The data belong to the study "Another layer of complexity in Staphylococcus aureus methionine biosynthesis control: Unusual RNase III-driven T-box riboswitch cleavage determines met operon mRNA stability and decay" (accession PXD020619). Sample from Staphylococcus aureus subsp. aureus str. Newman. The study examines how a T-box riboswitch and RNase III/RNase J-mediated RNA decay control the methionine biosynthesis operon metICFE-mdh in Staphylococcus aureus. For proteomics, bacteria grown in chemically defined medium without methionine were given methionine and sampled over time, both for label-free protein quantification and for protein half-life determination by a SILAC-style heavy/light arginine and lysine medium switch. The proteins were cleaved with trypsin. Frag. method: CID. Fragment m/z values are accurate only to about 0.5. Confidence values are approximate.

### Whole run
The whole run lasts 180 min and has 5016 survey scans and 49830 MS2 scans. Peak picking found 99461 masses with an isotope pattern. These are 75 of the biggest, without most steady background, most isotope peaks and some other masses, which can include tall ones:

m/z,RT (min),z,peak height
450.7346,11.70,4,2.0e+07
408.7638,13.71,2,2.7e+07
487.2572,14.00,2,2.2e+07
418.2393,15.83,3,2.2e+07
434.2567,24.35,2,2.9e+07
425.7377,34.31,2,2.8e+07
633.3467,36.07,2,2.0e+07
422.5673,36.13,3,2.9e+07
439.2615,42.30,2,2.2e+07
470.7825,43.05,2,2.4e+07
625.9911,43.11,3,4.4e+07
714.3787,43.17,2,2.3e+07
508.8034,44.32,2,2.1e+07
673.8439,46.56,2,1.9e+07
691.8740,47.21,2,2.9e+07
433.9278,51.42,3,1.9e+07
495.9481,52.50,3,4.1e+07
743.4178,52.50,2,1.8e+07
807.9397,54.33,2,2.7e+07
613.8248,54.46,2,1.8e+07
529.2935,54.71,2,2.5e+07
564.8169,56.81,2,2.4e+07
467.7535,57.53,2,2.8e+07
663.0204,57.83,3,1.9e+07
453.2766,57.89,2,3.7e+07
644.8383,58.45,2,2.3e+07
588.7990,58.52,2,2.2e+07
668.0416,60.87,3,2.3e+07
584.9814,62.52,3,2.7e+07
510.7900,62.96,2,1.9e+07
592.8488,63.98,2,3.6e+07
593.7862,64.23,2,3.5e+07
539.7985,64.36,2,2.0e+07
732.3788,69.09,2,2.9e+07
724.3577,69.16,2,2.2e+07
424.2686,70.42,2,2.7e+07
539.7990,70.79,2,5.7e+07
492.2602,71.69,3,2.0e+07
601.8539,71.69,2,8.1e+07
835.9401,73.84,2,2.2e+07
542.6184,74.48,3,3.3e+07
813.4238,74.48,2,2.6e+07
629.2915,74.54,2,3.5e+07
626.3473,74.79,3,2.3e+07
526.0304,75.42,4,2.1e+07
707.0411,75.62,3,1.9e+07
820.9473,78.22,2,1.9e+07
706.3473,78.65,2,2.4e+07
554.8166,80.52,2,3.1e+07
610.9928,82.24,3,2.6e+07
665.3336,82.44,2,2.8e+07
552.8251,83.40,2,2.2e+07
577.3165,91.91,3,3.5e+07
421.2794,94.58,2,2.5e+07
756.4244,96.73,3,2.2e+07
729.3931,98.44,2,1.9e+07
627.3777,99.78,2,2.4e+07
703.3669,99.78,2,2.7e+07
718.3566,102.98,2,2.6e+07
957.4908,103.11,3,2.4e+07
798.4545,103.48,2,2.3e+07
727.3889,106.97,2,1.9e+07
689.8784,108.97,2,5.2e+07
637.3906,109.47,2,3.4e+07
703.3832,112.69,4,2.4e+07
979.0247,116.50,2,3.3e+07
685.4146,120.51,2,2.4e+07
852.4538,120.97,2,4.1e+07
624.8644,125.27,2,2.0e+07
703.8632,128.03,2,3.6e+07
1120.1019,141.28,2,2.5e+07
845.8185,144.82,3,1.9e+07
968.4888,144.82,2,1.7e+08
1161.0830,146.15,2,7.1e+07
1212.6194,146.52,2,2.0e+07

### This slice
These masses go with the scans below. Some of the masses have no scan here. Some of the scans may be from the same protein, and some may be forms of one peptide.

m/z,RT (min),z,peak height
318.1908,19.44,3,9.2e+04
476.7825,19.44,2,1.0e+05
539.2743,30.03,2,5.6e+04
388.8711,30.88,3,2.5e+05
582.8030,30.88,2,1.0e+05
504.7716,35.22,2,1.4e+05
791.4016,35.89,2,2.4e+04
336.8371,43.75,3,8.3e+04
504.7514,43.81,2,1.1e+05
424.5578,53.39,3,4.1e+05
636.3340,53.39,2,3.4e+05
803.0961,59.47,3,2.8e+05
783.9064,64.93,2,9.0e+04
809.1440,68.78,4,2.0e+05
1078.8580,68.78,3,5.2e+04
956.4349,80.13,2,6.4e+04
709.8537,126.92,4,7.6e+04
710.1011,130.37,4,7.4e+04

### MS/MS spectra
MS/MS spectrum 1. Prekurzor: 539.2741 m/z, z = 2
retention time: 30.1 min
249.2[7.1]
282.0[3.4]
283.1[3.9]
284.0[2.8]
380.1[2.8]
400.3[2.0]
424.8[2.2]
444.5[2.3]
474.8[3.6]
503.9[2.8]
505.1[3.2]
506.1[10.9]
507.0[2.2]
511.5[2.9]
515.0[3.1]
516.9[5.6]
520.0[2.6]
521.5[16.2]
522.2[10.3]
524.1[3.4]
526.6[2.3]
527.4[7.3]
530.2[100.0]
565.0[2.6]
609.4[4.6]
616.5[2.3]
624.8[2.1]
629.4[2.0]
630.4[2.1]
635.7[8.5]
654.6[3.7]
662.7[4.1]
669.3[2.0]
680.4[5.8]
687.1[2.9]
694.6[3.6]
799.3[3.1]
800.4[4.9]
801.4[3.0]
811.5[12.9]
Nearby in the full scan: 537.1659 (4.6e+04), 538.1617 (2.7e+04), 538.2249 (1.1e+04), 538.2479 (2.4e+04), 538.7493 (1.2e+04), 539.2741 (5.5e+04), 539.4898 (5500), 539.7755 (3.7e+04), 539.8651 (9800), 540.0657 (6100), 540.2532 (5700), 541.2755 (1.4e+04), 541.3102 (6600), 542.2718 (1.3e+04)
Top candidate: EHMASLVYK, probability 0.99
Identified fragments: 249.2 b2-H2O, 380.1 b3-H2O, 522.2 y4, 530.2 precursor-H2O++, 609.4 y5, 669.3 b6, 680.4 y6, 811.5 y7

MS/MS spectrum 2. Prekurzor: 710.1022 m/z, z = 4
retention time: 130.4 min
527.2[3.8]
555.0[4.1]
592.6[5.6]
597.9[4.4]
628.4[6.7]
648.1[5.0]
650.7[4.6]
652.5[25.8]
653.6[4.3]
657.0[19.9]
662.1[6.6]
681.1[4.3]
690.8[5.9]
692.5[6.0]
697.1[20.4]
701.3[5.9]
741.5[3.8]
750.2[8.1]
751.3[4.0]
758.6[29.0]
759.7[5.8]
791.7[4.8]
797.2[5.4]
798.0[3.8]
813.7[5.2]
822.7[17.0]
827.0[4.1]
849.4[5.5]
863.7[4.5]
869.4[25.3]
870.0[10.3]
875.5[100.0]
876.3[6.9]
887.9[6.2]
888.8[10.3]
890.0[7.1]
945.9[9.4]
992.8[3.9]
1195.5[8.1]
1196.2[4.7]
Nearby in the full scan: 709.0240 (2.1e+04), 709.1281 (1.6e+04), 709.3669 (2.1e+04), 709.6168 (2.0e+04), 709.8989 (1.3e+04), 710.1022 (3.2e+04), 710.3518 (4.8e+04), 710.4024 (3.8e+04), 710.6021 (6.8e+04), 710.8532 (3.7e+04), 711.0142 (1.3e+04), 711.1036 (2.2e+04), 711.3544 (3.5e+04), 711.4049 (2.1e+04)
Top candidate: TLPHPGFPTDMQSQMMALLLTAN(+0.98)GHK, probability 0.80
Identified fragments: 527.2 y5, 597.9 b11++, 628.4 y6, 741.5 y7, 750.2 b7 or y14-NH3++, 758.6 y14++, 822.7 y15++, 875.5 y24+++, 887.9 y16++, 945.9 y17++, 1195.5 y22++

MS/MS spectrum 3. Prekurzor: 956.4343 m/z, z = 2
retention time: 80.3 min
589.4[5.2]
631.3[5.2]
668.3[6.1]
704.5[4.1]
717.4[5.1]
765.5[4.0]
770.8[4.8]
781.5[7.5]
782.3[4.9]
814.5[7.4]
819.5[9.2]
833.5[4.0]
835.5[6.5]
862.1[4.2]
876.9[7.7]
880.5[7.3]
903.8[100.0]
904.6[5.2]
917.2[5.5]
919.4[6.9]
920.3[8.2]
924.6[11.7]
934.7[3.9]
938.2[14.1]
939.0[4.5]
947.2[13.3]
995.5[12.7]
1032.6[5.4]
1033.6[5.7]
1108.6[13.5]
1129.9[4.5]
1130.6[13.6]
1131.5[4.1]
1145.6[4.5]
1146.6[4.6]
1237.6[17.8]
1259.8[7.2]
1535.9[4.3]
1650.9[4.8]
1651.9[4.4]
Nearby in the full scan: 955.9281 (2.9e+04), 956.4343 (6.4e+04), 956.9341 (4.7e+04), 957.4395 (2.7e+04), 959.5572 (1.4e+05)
Top candidate: LEEM(+15.99)GVELDYQEDGIR, probability 0.99
Identified fragments: 589.4 y5, 717.4 y6, 770.8 y13++, 835.5 y14++, 880.5 y7, 947.2 precursor-H2O++, 995.5 y8, 1032.6 b9, 1108.6 y9, 1237.6 y10

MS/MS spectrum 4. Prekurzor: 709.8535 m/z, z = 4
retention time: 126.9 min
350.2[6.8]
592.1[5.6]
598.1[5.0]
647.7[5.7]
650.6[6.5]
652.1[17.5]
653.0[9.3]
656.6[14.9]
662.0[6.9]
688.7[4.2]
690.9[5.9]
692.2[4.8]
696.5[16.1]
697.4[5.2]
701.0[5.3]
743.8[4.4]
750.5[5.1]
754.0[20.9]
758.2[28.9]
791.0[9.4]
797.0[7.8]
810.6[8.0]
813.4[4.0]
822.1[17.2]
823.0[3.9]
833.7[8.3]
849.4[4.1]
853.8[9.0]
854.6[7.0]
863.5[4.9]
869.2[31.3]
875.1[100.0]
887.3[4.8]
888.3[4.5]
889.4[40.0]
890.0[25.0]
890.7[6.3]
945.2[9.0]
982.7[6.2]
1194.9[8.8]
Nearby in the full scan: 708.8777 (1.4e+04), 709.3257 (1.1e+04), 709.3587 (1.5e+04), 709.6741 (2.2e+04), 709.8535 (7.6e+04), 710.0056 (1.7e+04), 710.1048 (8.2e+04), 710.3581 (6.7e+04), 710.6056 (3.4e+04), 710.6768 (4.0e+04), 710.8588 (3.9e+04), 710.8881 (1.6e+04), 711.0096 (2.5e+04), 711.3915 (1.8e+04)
Top candidate: TLPHPGFPTDMQSQMMALLLTANGHK, probability 0.90
Identified fragments: 592.1 y16+++, 650.6 y12++, 662.0 b12++, 696.5 b13-H2O++ or y19+++, 750.5 b7, 758.2 y14++, 822.1 y15++, 853.8 y8, 869.2 y24-H2O+++ or y24-NH3+++, 875.1 y24+++, 887.3 y16++, 945.2 y17++, 1194.9 y22++

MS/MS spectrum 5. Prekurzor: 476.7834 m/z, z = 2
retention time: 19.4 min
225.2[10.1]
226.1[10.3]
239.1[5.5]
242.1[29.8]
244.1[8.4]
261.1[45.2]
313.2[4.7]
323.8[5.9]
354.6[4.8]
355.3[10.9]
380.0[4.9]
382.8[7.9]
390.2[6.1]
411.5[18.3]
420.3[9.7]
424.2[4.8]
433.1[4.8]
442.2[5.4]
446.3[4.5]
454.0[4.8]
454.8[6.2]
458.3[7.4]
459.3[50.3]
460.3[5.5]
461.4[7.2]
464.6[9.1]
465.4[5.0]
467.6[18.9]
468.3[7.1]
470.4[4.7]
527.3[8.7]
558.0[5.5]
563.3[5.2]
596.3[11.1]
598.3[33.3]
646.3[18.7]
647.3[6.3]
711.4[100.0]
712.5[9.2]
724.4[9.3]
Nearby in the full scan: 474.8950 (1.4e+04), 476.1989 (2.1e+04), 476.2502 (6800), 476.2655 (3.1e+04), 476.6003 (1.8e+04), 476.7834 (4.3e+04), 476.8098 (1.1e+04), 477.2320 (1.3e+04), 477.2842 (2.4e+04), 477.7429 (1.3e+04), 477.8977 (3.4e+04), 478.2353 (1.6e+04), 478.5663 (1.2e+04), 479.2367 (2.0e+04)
Top candidate: LQLAHVGSK, probability 0.99
Identified fragments: 225.2 b2-NH3, 242.1 b2, 355.3 b3, 390.2 y4, 411.5 y8-H2O++, 420.3 y8++, 467.6 precursor-H2O++, 527.3 y5, 563.3 b5, 598.3 y6, 711.4 y7, 712.5 y7 M+1

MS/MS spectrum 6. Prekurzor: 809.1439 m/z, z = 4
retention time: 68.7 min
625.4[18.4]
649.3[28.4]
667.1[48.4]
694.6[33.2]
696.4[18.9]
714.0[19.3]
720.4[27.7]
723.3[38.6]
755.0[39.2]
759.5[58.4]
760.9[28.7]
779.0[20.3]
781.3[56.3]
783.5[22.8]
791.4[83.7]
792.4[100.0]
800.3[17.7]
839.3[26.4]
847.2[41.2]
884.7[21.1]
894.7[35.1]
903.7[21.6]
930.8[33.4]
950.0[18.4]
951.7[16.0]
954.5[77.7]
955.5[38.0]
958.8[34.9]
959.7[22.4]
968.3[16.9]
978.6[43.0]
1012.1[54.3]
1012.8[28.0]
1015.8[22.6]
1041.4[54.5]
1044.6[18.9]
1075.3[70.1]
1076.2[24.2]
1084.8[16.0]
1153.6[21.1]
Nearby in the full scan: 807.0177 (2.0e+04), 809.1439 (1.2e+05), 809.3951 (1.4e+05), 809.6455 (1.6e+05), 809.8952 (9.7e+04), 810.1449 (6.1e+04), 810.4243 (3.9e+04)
Top candidate: LSTSGHILTNEFQQTEDKHIYAAGDC(+57.02)IGK, probability 0.90
Identified fragments: 649.3 y6, 667.1 y12++, 694.6 y18+++, 696.4 b7, 720.4 y7, 723.3 b19+++, 760.9 b20+++, 779.0 b14++, 791.4 y8, 884.7 y23+++, 903.7 y16++, 951.7 b17++, 954.5 y9, 955.5 y9 M+1, 1012.1 y27+++, 1015.8 b18++, 1041.4 y18++, 1153.6 b11

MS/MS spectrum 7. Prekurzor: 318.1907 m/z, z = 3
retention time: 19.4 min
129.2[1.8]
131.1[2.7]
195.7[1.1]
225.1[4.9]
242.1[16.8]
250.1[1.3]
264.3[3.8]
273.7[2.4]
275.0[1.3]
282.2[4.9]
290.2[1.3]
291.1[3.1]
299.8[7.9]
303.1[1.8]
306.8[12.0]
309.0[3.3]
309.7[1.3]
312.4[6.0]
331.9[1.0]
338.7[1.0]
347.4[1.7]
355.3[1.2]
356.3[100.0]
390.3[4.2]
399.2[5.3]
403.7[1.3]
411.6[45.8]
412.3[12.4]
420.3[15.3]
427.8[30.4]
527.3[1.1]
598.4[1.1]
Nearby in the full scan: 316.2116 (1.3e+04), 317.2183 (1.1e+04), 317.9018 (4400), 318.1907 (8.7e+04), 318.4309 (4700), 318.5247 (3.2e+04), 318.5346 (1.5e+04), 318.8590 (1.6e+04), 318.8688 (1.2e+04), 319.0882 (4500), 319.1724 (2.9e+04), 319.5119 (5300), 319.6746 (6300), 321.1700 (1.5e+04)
Same neutral mass as scan 5, at another charge and at about the same time. Recurring here: scan 5's b2, y4 and y8++.
Top candidate: LQLAHVGSK, probability 0.99
Identified fragments: 225.1 b2-NH3, 242.1 b2, 264.3 y5++, 282.2 b5++, 291.1 y3, 299.8 y6++, 312.4 precursor-H2O+++, 356.3 y7++, 390.3 y4, 420.3 y8++

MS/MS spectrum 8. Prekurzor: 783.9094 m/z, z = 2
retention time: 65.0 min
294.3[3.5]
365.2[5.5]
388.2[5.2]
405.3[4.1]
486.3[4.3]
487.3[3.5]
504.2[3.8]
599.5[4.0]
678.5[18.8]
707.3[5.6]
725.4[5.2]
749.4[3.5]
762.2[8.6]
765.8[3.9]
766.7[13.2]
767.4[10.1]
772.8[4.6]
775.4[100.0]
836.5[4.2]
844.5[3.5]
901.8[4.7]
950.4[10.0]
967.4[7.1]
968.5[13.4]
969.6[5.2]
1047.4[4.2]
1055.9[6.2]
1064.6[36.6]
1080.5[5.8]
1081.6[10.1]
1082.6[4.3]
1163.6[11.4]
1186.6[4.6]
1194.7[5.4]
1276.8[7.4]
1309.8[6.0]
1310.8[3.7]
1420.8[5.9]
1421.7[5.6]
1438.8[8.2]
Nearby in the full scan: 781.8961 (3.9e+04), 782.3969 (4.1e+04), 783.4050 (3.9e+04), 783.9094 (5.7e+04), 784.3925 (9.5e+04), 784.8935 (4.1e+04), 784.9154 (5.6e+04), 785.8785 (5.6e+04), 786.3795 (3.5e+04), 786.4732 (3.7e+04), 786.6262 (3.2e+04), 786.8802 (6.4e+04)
Top candidate: KEDIIN(+0.98)QMYQGVK, probability 0.35; or KEDIINQ(+0.98)MYQGVK, probability 0.20
Identified fragments (top candidate): 486.3 b4, 599.5 b5, 725.4 y6, 836.5 y7-NH3, 950.4 y8-H2O, 968.5 y8, 969.6 y8 M+1, 1064.6 y9-NH3, 1081.6 y9, 1082.6 y9 M+1, 1194.7 y10, 1309.8 y11, 1310.8 y11 M+1, 1438.8 y12

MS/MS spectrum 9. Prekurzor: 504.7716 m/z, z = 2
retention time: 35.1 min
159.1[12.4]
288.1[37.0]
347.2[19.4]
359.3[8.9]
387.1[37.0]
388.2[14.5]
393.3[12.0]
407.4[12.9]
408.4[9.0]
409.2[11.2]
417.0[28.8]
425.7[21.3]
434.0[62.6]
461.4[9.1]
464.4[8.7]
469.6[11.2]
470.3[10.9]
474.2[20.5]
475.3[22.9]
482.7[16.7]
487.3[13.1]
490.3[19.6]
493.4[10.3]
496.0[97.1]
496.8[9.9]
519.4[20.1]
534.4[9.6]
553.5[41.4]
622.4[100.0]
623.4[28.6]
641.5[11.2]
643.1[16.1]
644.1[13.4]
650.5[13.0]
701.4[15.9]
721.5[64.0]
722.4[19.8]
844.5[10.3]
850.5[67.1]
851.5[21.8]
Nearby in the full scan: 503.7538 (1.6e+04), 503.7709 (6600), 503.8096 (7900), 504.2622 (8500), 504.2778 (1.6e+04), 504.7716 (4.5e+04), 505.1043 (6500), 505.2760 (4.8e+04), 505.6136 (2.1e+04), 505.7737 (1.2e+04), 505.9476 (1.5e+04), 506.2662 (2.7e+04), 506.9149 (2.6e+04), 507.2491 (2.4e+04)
Top candidate: SAEVFQTVK, probability 0.99
Identified fragments: 159.1 b2, 288.1 b3, 347.2 y3, 387.1 b4, 461.4 y8++, 475.3 y4, 496.0 precursor-H2O++, 534.4 b5, 622.4 y5, 623.4 y5 M+1, 721.5 y6, 722.4 y6 M+1, 844.5 b8-H2O, 850.5 y7, 851.5 y7 M+1

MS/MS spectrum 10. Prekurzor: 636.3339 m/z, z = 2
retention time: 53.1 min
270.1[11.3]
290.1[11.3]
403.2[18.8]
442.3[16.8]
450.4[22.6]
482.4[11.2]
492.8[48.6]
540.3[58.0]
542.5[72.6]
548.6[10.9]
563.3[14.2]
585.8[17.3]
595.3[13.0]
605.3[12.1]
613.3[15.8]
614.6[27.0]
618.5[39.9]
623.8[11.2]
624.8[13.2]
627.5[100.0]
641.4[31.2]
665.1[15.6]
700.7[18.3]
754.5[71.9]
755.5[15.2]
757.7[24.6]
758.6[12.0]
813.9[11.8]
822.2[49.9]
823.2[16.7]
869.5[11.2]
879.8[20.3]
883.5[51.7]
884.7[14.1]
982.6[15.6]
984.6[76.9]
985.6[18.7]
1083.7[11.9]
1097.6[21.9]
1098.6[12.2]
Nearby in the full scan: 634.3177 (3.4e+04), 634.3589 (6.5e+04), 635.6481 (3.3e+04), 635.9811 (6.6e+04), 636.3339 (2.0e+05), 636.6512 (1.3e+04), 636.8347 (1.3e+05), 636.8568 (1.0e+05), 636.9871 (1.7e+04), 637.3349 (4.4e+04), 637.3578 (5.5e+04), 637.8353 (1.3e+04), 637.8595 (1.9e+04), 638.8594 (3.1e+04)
Top candidate: TSVTELTHLDR, probability 0.99
Identified fragments: 270.1 b3-H2O, 290.1 y2, 403.2 y3, 442.3 y7++, 492.8 y8++, 540.3 y4, 542.5 y9++, 613.3 b6-H2O, 627.5 precursor-H2O++, 641.4 y5, 754.5 y6, 755.5 y6 M+1, 869.5 b8, 883.5 y7, 884.7 y7 M+1, 982.6 b9, 984.6 y8, 985.6 y8 M+1, 1083.7 y9, 1097.6 b10, 1098.6 b10 M+1

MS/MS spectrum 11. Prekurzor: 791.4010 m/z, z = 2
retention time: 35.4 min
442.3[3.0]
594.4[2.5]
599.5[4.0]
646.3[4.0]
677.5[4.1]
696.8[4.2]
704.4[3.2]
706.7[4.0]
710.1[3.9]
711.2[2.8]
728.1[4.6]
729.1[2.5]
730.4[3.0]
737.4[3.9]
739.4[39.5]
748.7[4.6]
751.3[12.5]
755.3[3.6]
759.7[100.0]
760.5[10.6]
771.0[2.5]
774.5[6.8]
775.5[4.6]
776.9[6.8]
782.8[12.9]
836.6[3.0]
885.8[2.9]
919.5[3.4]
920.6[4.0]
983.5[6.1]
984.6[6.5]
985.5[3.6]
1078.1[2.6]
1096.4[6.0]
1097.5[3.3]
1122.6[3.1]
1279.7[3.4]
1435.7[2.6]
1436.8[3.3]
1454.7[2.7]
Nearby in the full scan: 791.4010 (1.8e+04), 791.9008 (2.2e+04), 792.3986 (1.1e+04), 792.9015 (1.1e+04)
Top candidate: KEDIINQM(+15.99)YQGVK, probability 0.90
Identified fragments: 594.4 y5, 599.5 b5, 983.5 y8, 1279.7 b10, 1436.8 y12-NH3

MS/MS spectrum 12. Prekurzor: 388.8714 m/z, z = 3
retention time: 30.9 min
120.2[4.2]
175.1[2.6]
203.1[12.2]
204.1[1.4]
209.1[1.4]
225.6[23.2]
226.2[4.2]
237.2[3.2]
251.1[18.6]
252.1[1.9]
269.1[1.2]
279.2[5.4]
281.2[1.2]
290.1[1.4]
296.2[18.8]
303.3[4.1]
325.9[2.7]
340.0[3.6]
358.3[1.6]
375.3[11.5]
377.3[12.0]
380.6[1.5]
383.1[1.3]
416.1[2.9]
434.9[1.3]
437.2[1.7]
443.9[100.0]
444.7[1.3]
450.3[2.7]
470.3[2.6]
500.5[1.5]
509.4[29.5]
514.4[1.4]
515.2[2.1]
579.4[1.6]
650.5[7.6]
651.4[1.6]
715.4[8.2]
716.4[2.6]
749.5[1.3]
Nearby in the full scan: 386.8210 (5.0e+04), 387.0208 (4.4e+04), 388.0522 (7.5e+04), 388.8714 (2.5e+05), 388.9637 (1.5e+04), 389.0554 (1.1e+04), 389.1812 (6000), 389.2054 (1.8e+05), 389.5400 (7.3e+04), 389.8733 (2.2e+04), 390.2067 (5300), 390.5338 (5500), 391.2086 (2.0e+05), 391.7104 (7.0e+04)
Top candidate: FMHVAEFKR, probability 0.99
Identified fragments: 175.1 y1, 225.6 y3++, 251.1 a2, 279.2 b2, 296.2 y7+++, 303.3 y2, 325.9 y5++, 340.0 y8+++, 375.3 y6++, 416.1 b3, 443.9 y7++, 450.3 y3, 509.4 y8++, 515.2 b4, 579.4 y4, 650.5 y5, 651.4 y5 M+1, 715.4 b6, 716.4 b6 M+1, 749.5 y6

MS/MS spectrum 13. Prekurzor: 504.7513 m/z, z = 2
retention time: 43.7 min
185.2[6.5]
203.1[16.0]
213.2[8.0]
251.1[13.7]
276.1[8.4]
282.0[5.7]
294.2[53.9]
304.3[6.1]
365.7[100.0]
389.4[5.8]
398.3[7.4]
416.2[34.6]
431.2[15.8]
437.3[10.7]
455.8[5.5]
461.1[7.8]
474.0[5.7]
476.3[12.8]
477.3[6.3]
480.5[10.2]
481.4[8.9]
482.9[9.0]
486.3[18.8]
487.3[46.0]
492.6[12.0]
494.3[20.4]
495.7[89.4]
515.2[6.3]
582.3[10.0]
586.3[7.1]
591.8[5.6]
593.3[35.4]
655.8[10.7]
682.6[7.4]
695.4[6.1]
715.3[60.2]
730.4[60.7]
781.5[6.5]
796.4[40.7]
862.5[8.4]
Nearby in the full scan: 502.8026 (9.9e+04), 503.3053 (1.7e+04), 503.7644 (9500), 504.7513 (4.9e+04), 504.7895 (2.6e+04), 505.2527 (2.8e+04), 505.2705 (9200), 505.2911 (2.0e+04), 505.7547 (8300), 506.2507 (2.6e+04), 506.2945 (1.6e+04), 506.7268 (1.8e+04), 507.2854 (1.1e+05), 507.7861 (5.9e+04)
Relative to scan 12, the neutral mass is about 156.10 Da lighter. The peaks in common include that scan's b3, b4 and b6. Moved by the same mass, divided by the ion's charge: that scan's y3 to 294.2 (y2 here), y5 to 494.3 (y4 here), y6 to 593.3 (y5 here), y7++ to 365.7 (y6++ here), y8++ to 431.2 (y7++ here).
Top candidate: FMHVAEFK, probability 0.99
Identified fragments: 251.1 a2, 276.1 y2-H2O, 294.2 y2, 365.7 y6++, 398.3 b3-H2O, 416.2 b3, 431.2 y7++, 476.3 y4-H2O, 494.3 y4, 495.7 precursor-H2O++, 515.2 b4, 586.3 b5, 593.3 y5, 715.3 b6, 730.4 y6, 862.5 b7

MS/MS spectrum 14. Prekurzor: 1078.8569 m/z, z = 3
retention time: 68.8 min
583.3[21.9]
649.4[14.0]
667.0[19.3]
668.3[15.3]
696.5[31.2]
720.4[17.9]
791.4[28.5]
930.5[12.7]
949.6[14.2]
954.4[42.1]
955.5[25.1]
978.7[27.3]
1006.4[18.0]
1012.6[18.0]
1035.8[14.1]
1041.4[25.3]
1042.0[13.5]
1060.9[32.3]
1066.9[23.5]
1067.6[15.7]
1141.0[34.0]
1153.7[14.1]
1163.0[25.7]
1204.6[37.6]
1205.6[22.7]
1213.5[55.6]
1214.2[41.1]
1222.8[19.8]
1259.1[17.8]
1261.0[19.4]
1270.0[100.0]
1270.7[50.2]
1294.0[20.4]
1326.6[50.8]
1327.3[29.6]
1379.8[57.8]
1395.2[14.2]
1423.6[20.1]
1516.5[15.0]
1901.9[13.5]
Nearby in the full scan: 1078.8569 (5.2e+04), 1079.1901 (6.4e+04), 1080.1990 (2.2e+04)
Top candidate: LSTSGHILTNEFQQ(+0.98)TEDKHIYAAGDC(+57.02)IGK, probability 0.45; or LSTSGHILTNEFQ(+0.98)QTEDKHIYAAGDC(+57.02)IGK, probability 0.40; or LSTSGHILTN(+0.98)EFQQTEDKHIYAAGDC(+57.02)IGK, probability 0.05
Identified fragments (top candidate): 583.3 b6, 649.4 y6, 667.0 y12++, 668.3 a7, 696.5 b7, 720.4 y7, 791.4 y8, 930.5 y24+++, 949.6 y25+++, 954.4 y9, 955.5 y9 M+1, 978.7 y26+++, 1012.6 y27+++, 1041.4 y18++ or y28+++, 1067.6 y10, 1141.0 b20++, 1153.7 b11, 1163.0 y20++, 1204.6 y11, 1205.6 y11 M+1, 1213.5 y21++, 1222.8 b21++, 1270.0 y22++, 1294.0 b23++, 1326.6 y23++, 1379.8 b25++, 1395.2 y24++, 1423.6 y25++, 1516.5 b27++

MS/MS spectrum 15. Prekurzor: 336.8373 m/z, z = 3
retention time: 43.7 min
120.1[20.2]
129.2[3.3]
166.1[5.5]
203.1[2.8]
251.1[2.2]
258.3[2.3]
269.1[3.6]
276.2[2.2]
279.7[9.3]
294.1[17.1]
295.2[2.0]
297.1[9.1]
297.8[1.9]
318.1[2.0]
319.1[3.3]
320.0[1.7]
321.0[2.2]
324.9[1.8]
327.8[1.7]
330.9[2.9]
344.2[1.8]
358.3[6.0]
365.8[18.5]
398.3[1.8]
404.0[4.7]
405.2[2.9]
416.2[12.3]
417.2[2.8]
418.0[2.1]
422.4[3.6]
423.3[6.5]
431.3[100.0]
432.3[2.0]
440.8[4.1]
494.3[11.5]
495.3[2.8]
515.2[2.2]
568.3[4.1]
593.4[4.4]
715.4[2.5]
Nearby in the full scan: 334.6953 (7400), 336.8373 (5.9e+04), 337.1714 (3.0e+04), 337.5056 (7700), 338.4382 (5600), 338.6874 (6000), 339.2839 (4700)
Same neutral mass as scan 13, in a different charge state and at about the same time. Recurring here: scan 13's b3, b4, b6, y4, y5, y6++ and y7++.
Top candidate: FMHVAEFK, probability 0.99
Identified fragments: 120.1 immonium F, 129.2 y1-H2O, 251.1 a2, 258.3 b4++, 276.2 y2-H2O, 294.1 y2 or b5++, 297.1 y5++, 358.3 b6++, 365.8 y6++, 405.2 y3-H2O, 416.2 b3, 417.2 b3 M+1, 423.3 y3, 431.3 y7++, 494.3 y4, 495.3 y4 M+1, 515.2 b4, 568.3 b5-H2O, 593.4 y5, 715.4 b6

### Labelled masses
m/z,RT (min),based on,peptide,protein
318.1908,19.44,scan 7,LQLAHVGSK,lpdA
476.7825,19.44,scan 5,LQLAHVGSK,lpdA
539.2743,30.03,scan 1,EHMASLVYK,murA1
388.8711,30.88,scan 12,FMHVAEFKR,murA1
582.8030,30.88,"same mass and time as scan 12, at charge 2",FMHVAEFKR,murA1
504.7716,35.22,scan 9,SAEVFQTVK,lpdA
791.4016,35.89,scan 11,KEDIINQM(+15.99)YQGVK,lpdA
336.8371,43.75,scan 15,FMHVAEFK,murA1
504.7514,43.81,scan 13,FMHVAEFK,murA1
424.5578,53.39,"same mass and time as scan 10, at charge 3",TSVTELTHLDR,murA1
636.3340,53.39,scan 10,TSVTELTHLDR,murA1
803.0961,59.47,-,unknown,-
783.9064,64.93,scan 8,KEDIIN(+0.98)QMYQGVK (only a guess),"lpdA, if the peptide is right"
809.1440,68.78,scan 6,LSTSGHILTNEFQQTEDKHIYAAGDC(+57.02)IGK,lpdA
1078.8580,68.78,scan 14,LSTSGHILTNEFQQ(+0.98)TEDKHIYAAGDC(+57.02)IGK (site uncertain),lpdA
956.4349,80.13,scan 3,LEEM(+15.99)GVELDYQEDGIR,murA1
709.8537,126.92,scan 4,TLPHPGFPTDMQSQMMALLLTANGHK,murA1
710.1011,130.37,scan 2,TLPHPGFPTDMQSQMMALLLTAN(+0.98)GHK (uncertain),"murA1, if the peptide is right"

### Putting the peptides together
- Scans 1, 3, 4, 10, 12, 13 and 15: 6 peptides of UDP-N-acetylglucosamine 1-carboxyvinyltransferase 1 (murA1, Q931H5). These scans cover residues 261-285, 299-324, 335-343 and 390-400 of its 421 residues. Scan 2 may belong here too.
- Scans 5, 6, 7, 9, 11 and 14: 4 peptides of Dihydrolipoyl dehydrogenase (lpdA, A0A0H3K8R2). These scans cover residues 57-65, 88-100 and 293-330 of its 473 residues. Scan 8 may belong here too.